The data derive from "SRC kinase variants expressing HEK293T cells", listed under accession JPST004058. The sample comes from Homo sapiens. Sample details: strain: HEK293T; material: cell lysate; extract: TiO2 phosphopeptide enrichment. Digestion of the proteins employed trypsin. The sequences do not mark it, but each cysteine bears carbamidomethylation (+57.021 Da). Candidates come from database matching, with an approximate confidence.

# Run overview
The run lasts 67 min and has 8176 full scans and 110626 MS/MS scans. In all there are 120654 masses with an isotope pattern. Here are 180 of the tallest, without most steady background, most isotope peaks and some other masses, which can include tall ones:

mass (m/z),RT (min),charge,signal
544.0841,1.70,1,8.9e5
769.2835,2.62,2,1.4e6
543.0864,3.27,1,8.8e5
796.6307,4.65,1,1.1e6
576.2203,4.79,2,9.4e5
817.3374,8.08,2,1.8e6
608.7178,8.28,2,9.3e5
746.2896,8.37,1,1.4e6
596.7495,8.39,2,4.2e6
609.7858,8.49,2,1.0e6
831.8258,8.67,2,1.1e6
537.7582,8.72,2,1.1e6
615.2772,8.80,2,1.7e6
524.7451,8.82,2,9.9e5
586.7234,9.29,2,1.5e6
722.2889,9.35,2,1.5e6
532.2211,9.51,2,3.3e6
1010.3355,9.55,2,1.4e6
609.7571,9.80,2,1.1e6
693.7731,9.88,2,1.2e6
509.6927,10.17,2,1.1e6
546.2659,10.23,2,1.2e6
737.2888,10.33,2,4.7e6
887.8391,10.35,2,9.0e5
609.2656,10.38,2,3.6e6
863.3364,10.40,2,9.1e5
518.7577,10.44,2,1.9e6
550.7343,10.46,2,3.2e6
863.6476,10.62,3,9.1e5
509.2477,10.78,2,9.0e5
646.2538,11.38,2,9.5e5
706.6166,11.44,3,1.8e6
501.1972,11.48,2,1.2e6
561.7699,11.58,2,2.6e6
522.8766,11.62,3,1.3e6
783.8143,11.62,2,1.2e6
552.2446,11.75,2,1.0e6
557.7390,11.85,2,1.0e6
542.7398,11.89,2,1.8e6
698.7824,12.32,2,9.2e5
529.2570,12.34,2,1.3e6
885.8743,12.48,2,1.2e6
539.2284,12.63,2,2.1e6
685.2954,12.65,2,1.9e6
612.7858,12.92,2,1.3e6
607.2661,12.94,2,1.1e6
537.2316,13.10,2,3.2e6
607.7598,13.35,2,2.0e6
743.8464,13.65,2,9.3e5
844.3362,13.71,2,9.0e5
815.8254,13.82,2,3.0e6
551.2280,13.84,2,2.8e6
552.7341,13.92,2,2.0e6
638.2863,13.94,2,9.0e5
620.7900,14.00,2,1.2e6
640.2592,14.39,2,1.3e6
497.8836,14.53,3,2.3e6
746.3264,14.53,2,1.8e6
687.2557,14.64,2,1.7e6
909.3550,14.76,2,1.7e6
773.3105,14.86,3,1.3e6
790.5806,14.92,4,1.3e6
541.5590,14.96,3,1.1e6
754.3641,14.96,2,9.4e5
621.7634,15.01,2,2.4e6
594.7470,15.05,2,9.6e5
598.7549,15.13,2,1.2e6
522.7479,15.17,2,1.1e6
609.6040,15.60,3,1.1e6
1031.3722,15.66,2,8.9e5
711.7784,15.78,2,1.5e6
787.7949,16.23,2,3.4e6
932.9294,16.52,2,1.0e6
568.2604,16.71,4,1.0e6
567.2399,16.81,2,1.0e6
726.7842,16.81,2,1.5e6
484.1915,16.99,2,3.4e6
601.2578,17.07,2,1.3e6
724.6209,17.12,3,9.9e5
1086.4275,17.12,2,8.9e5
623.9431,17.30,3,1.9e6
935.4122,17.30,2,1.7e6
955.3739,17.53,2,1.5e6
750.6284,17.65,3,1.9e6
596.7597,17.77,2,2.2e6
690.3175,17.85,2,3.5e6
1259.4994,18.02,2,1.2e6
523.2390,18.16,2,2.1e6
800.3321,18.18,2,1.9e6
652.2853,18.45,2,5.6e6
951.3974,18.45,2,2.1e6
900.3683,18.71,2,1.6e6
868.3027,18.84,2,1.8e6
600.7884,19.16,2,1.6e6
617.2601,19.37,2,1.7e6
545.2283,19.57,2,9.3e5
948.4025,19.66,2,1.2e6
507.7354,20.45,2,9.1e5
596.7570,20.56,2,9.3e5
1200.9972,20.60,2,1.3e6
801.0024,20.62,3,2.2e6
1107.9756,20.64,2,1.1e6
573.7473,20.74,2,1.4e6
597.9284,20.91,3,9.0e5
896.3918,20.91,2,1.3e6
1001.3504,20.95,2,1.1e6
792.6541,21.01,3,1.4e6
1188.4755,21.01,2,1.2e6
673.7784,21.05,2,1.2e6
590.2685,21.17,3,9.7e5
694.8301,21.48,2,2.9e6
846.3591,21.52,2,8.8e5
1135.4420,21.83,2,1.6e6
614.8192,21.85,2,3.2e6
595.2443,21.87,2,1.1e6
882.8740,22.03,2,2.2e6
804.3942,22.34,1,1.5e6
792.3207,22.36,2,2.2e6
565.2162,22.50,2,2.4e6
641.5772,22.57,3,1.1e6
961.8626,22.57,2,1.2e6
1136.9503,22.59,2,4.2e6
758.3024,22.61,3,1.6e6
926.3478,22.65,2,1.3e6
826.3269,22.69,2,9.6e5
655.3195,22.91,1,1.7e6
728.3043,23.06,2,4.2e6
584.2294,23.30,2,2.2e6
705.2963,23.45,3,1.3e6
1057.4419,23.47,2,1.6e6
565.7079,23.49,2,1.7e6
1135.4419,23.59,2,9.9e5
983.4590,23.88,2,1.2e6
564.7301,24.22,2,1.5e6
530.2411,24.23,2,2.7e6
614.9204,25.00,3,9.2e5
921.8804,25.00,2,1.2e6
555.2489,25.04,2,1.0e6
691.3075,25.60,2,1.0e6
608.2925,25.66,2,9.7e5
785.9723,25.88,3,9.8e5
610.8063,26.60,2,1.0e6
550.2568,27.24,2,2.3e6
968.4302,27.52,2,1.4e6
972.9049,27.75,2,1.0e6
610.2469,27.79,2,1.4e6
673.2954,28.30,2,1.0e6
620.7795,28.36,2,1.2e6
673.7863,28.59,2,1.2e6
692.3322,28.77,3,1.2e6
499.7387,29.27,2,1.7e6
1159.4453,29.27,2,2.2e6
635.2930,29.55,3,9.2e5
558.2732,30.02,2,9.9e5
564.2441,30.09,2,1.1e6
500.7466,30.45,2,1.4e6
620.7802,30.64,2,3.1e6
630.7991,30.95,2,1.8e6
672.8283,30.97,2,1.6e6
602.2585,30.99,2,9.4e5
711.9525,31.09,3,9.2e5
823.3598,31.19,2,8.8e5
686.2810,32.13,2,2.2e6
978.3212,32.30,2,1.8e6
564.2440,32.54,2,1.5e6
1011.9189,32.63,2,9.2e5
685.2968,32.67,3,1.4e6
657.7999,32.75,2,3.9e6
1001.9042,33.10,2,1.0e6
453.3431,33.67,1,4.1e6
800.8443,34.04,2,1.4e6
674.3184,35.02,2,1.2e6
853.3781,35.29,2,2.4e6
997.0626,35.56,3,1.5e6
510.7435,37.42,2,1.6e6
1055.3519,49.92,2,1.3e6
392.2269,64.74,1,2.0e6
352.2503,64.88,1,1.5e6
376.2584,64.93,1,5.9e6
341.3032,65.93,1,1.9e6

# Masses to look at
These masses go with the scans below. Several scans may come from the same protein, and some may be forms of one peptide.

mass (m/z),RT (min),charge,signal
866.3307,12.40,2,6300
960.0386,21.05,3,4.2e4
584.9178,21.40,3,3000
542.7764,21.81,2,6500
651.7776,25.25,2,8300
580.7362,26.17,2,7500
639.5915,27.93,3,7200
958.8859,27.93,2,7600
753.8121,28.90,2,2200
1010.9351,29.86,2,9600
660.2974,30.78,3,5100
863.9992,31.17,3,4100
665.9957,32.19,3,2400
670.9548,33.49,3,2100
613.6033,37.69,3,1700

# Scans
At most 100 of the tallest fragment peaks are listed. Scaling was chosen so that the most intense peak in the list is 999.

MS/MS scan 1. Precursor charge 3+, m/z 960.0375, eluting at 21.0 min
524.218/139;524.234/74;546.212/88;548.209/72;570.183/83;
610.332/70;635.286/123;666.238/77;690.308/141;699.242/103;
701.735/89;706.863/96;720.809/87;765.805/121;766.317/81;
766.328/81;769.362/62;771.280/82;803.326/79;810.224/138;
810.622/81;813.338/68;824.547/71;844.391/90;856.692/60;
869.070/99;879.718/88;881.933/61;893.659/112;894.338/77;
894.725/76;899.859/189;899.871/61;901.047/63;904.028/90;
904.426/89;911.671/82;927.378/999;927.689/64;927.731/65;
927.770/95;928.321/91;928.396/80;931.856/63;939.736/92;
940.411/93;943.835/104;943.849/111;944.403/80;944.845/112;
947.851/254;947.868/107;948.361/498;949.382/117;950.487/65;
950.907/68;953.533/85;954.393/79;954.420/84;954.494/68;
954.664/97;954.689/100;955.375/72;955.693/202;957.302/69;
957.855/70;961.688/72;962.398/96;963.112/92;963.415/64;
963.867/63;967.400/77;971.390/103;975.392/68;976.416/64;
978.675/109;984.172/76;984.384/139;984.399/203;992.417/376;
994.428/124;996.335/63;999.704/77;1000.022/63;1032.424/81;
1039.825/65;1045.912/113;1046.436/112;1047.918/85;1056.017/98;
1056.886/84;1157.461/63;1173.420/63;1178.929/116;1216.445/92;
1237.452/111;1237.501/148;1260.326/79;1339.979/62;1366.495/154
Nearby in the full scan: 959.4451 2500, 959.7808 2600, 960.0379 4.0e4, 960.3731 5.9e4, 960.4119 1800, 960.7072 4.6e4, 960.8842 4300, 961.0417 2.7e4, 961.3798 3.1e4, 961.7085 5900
Best match: VTRS(ph)PS(ph)PVPQEEHS(ph)DPEMTEEEK (prob. 75%); alternatively VT(ph)RSPS(ph)PVPQEEHS(ph)DPEMTEEEK (prob. 10%)
Too few site-determining ions to place the modification firmly.
From: Arginine/serine-rich protein PNISR (PNISR, Q8TF01), if the peptide is right
Labelled peaks for the first candidate: 524.218: b4, 635.286: y5, 766.328: y6, 927.378: prec-H3PO4+++, 943.835: b15++, 947.851: y15++, 948.361: y15++ isotope, 975.392: y8-NH3, 984.399: b8, 992.417: y8, 1045.912: y17++, 1056.886: b17++, 1237.452: b20++, 1366.495: b22++

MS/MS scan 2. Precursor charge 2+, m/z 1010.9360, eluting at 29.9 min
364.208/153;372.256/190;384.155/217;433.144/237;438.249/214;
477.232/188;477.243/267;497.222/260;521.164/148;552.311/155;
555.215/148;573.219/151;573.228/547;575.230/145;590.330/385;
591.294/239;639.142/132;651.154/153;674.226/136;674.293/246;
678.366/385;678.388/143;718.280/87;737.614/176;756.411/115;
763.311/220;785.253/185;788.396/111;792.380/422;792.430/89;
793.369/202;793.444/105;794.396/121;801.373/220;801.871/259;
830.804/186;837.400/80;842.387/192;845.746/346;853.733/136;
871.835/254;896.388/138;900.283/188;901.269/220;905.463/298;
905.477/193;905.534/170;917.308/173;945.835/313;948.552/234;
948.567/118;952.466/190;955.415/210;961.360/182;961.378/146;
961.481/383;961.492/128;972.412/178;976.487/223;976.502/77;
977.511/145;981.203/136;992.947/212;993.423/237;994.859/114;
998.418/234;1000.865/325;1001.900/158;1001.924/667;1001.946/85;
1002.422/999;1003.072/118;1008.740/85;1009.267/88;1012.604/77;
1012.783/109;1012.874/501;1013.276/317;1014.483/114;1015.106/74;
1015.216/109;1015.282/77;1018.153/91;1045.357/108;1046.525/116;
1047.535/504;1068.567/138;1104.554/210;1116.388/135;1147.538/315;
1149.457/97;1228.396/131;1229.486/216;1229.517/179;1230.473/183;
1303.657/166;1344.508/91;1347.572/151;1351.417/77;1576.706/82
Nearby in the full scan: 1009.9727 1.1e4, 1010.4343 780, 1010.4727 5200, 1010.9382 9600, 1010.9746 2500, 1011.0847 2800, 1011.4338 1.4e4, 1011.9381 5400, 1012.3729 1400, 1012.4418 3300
Best match: NSENQTY(ph)QALDSLNTSR (prob. 98%)
From: DNA repair and recombination protein RAD54-like (RAD54L, Q92698)
Labelled peaks: 477.243: y4, 555.215: b5-H2O, 573.228: b5, 590.330: y5, 674.293: y11++, 792.380: y7, 900.283: b7-NH3, 905.463: y8, 917.308: b7, 976.502: y9, 1001.924: prec-H2O++, 1002.422: prec-NH3++, 1045.357: b8, 1104.554: y10, 1116.388: b9, 1229.486: b10, 1344.508: b11, 1347.572: y11, 1576.706: y13

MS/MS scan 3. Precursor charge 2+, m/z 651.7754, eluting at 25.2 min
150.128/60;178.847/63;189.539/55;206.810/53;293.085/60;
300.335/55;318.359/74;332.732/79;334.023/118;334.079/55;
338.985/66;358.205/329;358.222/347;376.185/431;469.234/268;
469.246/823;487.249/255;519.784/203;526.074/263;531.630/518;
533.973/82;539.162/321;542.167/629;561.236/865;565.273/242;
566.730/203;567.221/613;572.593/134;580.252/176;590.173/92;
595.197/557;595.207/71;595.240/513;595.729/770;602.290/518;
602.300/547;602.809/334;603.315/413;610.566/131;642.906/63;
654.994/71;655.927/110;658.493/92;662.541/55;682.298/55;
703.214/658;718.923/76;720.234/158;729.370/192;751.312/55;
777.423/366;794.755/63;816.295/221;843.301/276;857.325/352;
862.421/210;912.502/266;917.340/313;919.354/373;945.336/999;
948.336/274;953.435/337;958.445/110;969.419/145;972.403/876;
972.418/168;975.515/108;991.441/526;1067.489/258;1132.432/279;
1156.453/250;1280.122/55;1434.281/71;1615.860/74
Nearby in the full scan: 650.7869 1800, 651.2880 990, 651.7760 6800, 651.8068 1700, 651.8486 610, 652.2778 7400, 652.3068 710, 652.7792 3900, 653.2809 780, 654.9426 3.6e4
Best match: LGCY(ph)ELEPNK (prob. 99%)
From: Ubinuclein-2 (UBN2, Q6ZU65)
Labelled peaks: 358.205: y3, 487.249: y4, 703.214: b5, 729.370: y6, 816.295: b6, 917.340: a7, 945.336: b7, 972.403: y7, 1132.432: y8

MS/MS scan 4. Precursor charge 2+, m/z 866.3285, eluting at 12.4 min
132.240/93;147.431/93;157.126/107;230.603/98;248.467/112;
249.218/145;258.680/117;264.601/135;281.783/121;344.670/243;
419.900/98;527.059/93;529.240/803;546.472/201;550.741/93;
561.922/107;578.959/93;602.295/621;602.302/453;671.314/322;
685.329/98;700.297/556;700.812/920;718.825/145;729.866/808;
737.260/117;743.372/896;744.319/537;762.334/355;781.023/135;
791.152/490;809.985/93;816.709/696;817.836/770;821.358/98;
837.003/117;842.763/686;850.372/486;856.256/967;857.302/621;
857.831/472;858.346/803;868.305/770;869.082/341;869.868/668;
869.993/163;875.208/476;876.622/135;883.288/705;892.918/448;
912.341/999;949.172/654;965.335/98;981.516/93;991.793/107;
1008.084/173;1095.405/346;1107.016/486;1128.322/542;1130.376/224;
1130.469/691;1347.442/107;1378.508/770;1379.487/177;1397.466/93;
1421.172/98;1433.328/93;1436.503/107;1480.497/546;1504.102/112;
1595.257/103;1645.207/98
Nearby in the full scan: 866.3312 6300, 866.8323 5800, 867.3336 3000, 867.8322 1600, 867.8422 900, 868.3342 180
Best match: SHETGQY(ph)SCPTCPK (prob. 90%)
From: Zinc finger protein 646 (ZNF646, O15015)
Labelled peaks: 602.295: y5, 744.319: y6-H2O, 762.334: y6, 857.831: prec-NH3++, 883.288: b7, 1130.376: b9, 1378.508: y11

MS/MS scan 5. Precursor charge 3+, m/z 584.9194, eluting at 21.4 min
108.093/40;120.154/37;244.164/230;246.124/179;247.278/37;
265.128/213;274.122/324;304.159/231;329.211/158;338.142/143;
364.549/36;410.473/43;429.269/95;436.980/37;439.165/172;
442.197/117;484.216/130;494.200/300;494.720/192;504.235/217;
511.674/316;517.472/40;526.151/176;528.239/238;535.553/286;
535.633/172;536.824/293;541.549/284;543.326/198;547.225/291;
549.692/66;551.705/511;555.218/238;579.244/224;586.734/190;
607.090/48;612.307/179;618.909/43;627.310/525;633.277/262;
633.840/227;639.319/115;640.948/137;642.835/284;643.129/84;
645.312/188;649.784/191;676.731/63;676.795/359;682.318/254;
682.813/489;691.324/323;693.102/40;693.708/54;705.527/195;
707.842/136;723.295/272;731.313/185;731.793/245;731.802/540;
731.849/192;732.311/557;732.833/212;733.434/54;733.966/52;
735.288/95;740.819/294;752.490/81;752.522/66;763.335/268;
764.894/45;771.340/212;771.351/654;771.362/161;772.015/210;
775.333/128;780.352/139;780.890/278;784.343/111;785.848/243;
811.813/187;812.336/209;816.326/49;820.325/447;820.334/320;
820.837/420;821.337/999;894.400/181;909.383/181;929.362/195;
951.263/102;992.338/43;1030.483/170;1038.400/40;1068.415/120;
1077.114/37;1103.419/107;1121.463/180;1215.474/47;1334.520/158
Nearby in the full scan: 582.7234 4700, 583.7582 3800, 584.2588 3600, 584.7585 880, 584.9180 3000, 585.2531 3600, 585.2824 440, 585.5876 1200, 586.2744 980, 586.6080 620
Best match: LCQSRPY(ph)ETIT(ph)PK (prob. 85%)
From: Zinc finger protein 318 (ZNF318, Q5VUA4)
Labelled peaks: 244.164: y2, 246.124: a2, 274.122: b2, 547.225: y12+++, 579.244: prec-NH3+++, 627.310: b5-H2O, 639.319: y5, 645.312: b5, 691.324: y11-H3PO4++, 731.313: y11-H2O++, 731.802: y11-NH3++, 771.340: y12-H3PO4++, 811.813: y12-NH3++, 820.334: y12++, 820.837: y12++ isotope, 1215.474: b9, 1334.520: y10-NH3

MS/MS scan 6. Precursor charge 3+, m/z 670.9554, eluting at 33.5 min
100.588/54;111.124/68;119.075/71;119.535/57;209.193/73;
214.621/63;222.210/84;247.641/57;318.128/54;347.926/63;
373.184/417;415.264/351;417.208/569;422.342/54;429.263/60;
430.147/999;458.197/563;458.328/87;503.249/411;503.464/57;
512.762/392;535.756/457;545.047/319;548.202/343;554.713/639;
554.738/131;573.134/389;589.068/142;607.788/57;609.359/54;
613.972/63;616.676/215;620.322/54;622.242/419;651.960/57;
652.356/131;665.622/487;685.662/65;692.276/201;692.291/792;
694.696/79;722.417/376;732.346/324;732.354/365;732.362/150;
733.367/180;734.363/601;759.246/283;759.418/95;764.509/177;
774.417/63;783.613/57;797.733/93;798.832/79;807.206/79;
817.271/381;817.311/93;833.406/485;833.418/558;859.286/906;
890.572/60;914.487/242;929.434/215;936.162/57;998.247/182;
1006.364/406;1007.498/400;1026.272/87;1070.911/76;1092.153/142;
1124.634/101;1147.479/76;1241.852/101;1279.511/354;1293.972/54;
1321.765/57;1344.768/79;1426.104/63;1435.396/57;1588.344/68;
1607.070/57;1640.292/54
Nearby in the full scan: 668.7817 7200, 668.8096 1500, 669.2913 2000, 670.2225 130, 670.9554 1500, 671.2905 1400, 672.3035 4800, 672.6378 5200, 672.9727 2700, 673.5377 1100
Best match: REDGGY(ph)TFTATPEDFPK (prob. 90%)
From: Transducin beta-like protein 2 (TBL2, Q9Y4P3)
Labelled peaks: 373.184: a3, 417.208: y7++, 430.147: b7++, 458.197: b4, 503.249: y9++, 732.354: y6, 833.406: y7, 859.286: b7, 1006.364: b8, 1279.511: b11

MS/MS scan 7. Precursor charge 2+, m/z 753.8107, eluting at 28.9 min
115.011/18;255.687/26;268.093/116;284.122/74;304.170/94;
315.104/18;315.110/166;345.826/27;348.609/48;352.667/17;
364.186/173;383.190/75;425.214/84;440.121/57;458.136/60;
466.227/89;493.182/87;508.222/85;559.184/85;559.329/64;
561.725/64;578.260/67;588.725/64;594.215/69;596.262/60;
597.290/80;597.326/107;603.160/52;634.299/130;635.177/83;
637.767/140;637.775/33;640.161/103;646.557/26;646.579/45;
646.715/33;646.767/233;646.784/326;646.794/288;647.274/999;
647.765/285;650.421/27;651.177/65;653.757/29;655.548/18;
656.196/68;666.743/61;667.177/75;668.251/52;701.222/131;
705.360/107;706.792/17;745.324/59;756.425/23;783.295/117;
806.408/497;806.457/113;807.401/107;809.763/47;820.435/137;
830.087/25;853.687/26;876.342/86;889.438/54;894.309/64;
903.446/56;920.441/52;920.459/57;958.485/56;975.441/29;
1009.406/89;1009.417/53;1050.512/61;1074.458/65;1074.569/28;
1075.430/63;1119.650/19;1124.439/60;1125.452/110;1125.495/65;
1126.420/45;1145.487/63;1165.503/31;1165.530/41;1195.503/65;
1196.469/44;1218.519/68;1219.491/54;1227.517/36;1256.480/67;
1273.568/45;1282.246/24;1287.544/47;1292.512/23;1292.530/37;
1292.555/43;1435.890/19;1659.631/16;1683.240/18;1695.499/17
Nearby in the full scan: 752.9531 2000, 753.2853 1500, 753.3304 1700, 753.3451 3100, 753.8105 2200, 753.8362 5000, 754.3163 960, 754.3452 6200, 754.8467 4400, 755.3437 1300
Best match: Y(ph)VDENPLYEER (prob. 90%)
From: Zinc finger protein 318 (ZNF318, Q5VUA4)
Labelled peaks: 315.110: a2, 440.121: b3-H2O, 458.136: b3, 578.260: y4-H2O, 596.262: y4, 701.222: b5, 806.408: y6, 920.441: y7

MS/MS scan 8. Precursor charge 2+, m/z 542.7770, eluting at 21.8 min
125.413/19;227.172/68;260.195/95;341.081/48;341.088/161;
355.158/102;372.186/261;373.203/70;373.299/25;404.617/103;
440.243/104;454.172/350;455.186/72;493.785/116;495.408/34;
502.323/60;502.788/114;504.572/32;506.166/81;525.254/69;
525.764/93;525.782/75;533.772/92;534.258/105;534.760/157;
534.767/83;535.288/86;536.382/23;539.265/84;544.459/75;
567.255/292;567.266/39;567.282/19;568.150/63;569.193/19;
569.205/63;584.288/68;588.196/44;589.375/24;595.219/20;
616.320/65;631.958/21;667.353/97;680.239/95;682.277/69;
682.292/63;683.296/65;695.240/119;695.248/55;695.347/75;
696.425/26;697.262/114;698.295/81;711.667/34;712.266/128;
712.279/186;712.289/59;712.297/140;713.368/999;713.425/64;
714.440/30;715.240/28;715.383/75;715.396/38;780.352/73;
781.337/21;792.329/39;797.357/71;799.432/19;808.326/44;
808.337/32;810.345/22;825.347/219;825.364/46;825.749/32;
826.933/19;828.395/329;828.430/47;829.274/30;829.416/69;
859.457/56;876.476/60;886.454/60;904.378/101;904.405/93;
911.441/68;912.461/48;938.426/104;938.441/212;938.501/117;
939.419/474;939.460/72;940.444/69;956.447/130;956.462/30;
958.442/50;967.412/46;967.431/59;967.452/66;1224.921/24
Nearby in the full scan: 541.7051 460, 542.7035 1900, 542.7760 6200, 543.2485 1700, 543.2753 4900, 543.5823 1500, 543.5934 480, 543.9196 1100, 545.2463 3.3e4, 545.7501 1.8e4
Best match: KQDPY(ph)LLK (prob. 99%)
From: Transducin beta-like protein 2 (TBL2, Q9Y4P3)
Labelled peaks: 260.195: y2, 355.158: b3-NH3, 372.186: b3, 454.172: internal-PY(ph)L, 493.785: prec-H3PO4++, 533.772: prec-H2O++, 534.258: prec-NH3++, 567.255: internal-PY(ph)LL, 616.320: y4, 695.240: b5-NH3, 712.266: b5, 713.368: y5, 797.357: a6, 808.326: b6-NH3, 825.347: b6, 828.395: y6, 938.441: b7, 939.419: y7-NH3, 956.447: y7

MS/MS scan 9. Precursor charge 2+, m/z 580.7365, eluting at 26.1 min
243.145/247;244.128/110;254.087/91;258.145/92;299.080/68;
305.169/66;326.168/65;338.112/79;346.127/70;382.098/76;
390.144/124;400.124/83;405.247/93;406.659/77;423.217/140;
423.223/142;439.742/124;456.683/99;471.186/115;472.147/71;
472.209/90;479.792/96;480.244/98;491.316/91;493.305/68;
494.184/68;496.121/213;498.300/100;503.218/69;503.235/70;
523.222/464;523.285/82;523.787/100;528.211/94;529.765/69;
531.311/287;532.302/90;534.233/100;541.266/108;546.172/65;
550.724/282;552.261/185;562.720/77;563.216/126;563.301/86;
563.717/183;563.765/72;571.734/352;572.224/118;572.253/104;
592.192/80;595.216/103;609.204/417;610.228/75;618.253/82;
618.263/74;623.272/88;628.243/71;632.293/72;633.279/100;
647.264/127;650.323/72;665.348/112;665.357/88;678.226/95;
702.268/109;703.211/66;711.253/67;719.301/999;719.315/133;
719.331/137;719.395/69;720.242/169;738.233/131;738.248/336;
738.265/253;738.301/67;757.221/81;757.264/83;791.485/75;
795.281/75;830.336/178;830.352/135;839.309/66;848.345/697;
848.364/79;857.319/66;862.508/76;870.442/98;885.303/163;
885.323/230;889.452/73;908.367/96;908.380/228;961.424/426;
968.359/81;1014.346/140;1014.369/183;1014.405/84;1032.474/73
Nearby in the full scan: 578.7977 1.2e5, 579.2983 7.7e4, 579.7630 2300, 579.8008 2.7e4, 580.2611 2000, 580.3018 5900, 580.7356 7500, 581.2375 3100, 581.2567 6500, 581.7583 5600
Best match: DHY(ph)LEFEK (prob. 99%)
From: PH and SEC7 domain-containing protein 3 (PSD3, Q9NYI0)
Labelled peaks: 258.145: y2-H2O, 423.223: y3, 496.121: b3, 523.222: y7++, 552.261: y4, 571.734: prec-H2O++, 572.224: prec-NH3++, 609.204: b4, 665.348: y5, 720.242: b5-H2O, 738.248: b5, 857.319: a6, 885.323: b6, 908.380: y6, 1014.369: b7

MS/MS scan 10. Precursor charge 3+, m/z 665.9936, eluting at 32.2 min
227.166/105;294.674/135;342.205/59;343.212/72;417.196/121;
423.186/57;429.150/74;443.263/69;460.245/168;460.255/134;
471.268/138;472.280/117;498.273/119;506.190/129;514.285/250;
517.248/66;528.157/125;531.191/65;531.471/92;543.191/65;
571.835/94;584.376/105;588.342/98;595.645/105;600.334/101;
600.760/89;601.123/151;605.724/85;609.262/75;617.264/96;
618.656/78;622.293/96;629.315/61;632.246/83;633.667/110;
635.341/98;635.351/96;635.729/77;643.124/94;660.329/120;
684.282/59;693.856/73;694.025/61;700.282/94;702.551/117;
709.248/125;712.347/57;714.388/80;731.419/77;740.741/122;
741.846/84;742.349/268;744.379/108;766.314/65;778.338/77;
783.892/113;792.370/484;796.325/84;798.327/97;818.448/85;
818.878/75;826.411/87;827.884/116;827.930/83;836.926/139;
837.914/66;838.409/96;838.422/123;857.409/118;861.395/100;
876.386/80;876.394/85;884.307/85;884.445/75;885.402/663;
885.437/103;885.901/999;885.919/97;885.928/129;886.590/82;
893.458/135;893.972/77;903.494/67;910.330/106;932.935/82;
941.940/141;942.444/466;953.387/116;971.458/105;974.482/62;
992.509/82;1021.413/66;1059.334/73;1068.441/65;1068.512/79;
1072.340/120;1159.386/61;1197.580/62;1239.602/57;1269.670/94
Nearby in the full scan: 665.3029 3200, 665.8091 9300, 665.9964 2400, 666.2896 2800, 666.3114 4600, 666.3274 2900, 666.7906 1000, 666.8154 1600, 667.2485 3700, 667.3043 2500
Best match: ILDATDQES(ph)LELKPTSR (prob. 99%)
From: Dyslexia-associated protein KIAA0319-like protein (KIAA0319L, Q8IZA0)
Labelled peaks: 294.674: y5++, 342.205: b3, 460.255: y4, 472.280: y8++, 514.285: b5, 588.342: y5, 629.315: b6, 635.341: y11-H3PO4++, 660.329: prec-NH3+++, 741.846: y12++, 792.370: y13++, 818.878: y14-H2O++, 827.884: y14++, 876.394: y15-H2O++, 885.402: y15++, 885.901: y15++ isotope, 932.935: y16-H2O++, 941.940: y16++, 1068.512: b10-H3PO4, 1197.580: b11-H3PO4, 1239.602: y10, 1269.670: y11-H3PO4

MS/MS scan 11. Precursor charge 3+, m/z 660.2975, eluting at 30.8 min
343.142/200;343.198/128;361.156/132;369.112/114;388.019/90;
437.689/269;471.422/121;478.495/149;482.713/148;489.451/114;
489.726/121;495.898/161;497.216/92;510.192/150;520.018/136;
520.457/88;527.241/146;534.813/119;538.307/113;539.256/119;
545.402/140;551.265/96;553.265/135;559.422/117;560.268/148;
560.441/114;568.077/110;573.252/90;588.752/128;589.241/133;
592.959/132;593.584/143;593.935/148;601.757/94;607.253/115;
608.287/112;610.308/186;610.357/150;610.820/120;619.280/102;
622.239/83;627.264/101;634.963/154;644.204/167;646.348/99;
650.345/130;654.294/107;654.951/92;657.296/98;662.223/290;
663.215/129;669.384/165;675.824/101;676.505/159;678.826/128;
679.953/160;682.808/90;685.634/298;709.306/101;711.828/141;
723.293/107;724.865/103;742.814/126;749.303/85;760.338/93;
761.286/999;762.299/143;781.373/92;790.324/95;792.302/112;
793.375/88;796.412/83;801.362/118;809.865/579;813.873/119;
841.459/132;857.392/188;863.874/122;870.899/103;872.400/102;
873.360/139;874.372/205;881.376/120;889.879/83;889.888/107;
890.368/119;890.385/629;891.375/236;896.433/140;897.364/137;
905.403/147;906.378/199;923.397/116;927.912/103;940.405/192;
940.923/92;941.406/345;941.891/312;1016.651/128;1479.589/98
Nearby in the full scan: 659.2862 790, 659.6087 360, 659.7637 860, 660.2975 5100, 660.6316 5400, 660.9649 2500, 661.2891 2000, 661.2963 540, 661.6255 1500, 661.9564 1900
Best match: VTCPNHPDAILVEDY(ph)R (prob. 99%)
From: Transcription initiation factor IIB (GTF2B, Q00403)
Labelled peaks: 343.142: b3-H2O, 361.156: b3, 437.689: y6++, 553.265: b10++, 627.264: y10-NH3++, 644.204: y4-H2O, 654.294: prec-H2O+++, 662.223: y4, 709.306: b6, 761.286: y5, 781.373: b14++, 801.362: y13-NH3++, 809.865: y13++, 874.372: y6, 881.376: y14-NH3++, 889.879: y14++, 940.405: y15++

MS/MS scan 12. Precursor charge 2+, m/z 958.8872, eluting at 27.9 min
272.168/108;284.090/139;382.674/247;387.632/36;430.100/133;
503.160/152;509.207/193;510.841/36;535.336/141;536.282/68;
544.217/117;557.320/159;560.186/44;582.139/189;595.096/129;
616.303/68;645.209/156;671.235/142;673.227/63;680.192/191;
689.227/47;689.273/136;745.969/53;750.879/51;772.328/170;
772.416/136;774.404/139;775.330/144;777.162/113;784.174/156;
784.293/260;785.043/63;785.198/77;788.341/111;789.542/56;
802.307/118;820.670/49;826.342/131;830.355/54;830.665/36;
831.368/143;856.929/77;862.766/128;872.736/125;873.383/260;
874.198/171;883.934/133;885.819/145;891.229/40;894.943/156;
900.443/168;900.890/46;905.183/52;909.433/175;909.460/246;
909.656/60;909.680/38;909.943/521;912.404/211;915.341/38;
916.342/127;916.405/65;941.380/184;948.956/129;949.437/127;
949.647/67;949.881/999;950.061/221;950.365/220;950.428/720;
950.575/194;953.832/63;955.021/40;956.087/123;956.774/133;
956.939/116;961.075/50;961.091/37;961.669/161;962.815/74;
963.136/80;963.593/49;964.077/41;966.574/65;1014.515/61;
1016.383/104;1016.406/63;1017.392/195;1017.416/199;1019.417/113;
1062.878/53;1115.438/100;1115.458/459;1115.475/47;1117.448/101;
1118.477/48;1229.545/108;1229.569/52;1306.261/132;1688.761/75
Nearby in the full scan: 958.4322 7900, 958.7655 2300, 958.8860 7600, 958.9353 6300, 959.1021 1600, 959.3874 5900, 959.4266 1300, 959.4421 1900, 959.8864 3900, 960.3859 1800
Best match: EEDGEEIVTY(ph)DHLCK (prob. 98%)
From: Protein Churchill (CHURC1, Q8WUH1)
Labelled peaks: 560.186: b5, 689.227: b6, 772.328: y12++, 784.293: b7-H2O, 802.307: b7, 885.819: b14++, 915.341: y6, 949.881: prec-H2O++, 950.365: prec-NH3++, 1016.383: y7, 1115.458: y8

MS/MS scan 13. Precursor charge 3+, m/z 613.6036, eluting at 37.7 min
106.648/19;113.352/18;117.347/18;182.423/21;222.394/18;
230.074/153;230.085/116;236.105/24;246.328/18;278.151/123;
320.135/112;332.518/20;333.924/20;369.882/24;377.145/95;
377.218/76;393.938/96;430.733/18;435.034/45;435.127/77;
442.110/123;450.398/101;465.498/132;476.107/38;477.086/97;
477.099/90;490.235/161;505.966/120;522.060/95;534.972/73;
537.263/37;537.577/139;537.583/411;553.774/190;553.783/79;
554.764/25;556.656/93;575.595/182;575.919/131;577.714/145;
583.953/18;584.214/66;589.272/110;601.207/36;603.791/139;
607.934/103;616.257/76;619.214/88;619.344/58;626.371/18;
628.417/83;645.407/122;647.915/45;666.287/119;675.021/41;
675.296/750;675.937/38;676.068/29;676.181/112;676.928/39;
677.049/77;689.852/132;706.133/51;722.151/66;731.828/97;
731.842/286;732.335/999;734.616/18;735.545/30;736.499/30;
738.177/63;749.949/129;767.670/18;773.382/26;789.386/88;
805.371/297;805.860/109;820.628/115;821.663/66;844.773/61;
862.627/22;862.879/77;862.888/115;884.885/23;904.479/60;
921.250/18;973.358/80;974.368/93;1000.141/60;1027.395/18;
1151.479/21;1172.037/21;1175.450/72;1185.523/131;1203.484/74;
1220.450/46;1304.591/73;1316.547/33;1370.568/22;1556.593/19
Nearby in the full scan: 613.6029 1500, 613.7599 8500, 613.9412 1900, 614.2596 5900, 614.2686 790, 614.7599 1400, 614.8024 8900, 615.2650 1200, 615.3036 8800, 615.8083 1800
Best match: GGDFLY(ph)SDREIEVMK (prob. 99%)
From: Copper homeostasis protein cutC homolog (CUTC, Q9NTM9)
Labelled peaks: 230.074: b3, 278.151: y2, 377.145: b4, 377.218: y3, 490.235: b5, 553.783: y9++, 575.595: y13+++, 607.934: prec-NH3+++, 619.214: internal-DFLY(ph), 619.344: y5, 666.287: y10-H2O++, 675.296: y10++, 731.842: y11++, 805.371: y12++, 862.888: y13++, 904.479: y7, 1220.450: b10

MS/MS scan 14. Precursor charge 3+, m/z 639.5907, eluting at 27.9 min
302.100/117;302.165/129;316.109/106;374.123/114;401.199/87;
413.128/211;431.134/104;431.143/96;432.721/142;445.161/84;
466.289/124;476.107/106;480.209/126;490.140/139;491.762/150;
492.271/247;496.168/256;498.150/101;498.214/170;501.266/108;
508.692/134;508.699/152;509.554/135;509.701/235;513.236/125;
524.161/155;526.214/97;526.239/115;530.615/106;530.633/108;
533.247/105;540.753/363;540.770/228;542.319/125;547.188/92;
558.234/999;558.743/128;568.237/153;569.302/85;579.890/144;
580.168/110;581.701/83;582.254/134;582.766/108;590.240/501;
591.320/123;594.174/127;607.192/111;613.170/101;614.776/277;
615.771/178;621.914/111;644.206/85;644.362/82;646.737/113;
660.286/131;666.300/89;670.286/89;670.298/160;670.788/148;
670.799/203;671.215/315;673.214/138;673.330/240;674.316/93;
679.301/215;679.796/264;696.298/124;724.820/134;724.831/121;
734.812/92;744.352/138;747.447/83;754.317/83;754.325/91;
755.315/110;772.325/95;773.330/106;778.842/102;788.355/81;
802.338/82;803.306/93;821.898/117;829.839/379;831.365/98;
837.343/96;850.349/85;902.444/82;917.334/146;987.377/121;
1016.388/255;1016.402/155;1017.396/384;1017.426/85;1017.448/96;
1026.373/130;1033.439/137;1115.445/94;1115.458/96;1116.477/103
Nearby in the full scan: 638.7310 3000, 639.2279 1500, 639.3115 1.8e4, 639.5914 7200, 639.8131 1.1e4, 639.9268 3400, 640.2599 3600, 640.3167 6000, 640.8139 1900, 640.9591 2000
Same neutral mass as scan 12, at another charge and at about the same time. Recurring here: scan 12's y7, y8 and y12++.
Best match: EEDGEEIVTY(ph)DHLCK (prob. 99%)
From: Protein Churchill (CHURC1, Q8WUH1)
Labelled peaks: 302.100: internal-EDG, 374.123: b3, 413.128: b4-H2O, 431.143: b4, 508.699: y7++, 558.234: y8++, 614.776: y9++, 670.286: y10-H2O++, 670.788: y10-NH3++, 671.215: b6-H2O, 679.301: y10++, 734.812: y11-H2O++, 772.325: y12++, 829.839: y13++, 1016.388: y7, 1115.458: y8

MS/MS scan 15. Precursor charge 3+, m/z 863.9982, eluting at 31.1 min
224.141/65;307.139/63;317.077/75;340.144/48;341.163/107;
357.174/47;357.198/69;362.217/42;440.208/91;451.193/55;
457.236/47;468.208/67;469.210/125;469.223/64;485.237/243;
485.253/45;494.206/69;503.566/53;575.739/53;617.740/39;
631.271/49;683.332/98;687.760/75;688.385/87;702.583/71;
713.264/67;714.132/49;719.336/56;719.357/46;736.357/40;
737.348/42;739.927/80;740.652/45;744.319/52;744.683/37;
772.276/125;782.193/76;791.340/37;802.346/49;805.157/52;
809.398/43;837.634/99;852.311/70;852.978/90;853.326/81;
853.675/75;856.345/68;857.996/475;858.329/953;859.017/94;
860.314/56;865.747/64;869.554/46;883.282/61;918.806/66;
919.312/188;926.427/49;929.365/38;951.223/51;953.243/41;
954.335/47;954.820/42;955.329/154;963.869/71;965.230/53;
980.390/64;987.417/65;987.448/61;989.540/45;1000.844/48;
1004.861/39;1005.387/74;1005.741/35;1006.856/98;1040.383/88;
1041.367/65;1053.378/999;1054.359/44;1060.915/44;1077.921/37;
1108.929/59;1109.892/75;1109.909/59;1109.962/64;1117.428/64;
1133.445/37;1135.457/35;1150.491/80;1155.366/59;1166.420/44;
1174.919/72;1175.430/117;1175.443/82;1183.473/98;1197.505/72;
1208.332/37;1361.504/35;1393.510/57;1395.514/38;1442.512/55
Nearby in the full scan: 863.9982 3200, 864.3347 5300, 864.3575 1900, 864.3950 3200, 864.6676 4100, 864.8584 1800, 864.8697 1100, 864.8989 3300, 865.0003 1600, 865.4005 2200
Best match: QLDQPTAAY(ph)EY(ph)YDAGNHWCK (prob. 95%)
From: Zinc finger protein 318 (ZNF318, Q5VUA4)
Labelled peaks: 224.141: b2-H2O, 307.139: y2, 340.144: b3-NH3, 357.174: b3, 468.208: b4-NH3, 485.237: b4, 494.206: y8++, 575.739: y9++, 683.332: b6, 736.357: b7-H2O, 737.348: b7-NH3, 744.319: y5, 857.996: prec-H2O+++, 858.329: prec-NH3+++, 883.282: y12++, 918.806: y13++, 954.335: y14++, 987.417: y8, 1004.861: y15++, 1040.383: b17-H2O++, 1053.378: y16++, 1117.428: y17++, 1133.445: y9-NH3, 1150.491: y9, 1166.420: y18-NH3++, 1174.919: y18++, 1175.430: y18++ isotope, 1197.505: b10, 1393.510: y10

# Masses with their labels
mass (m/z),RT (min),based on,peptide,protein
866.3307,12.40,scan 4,SHETGQY(ph)SCPTCPK,ZNF646
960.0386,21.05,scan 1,VTRS(ph)PS(ph)PVPQEEHS(ph)DPEMTEEEK (uncertain),"PNISR, if the peptide is right"
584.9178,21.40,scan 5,LCQSRPY(ph)ETIT(ph)PK,ZNF318
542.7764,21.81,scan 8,KQDPY(ph)LLK,TBL2
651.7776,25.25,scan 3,LGCY(ph)ELEPNK,UBN2
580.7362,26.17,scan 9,DHY(ph)LEFEK,PSD3
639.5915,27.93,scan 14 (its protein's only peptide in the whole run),EEDGEEIVTY(ph)DHLCK,CHURC1 (rests on one peptide)
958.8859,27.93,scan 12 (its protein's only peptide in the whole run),EEDGEEIVTY(ph)DHLCK,CHURC1 (rests on one peptide)
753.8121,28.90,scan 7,Y(ph)VDENPLYEER,ZNF318
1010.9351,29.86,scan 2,NSENQTY(ph)QALDSLNTSR,RAD54L
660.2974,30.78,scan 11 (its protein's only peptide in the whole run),VTCPNHPDAILVEDY(ph)R,GTF2B (rests on one peptide)
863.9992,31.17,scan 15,QLDQPTAAY(ph)EY(ph)YDAGNHWCK,ZNF318
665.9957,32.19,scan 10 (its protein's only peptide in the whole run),ILDATDQES(ph)LELKPTSR,KIAA0319L (rests on one peptide)
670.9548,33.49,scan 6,REDGGY(ph)TFTATPEDFPK,TBL2
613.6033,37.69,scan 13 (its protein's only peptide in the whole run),GGDFLY(ph)SDREIEVMK,CUTC (rests on one peptide)

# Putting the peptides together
- Scans 5, 7 and 15: 3 peptides of Zinc finger protein 318 (ZNF318, Q5VUA4). These scans cover residues 1050-1069, 1167-1177 and 1680-1692 of its 2279 residues.
- Scans 6 and 8: 2 peptides of Transducin beta-like protein 2 (TBL2, Q9Y4P3). These scans cover residues 169-185 and 315-322 of its 447 residues.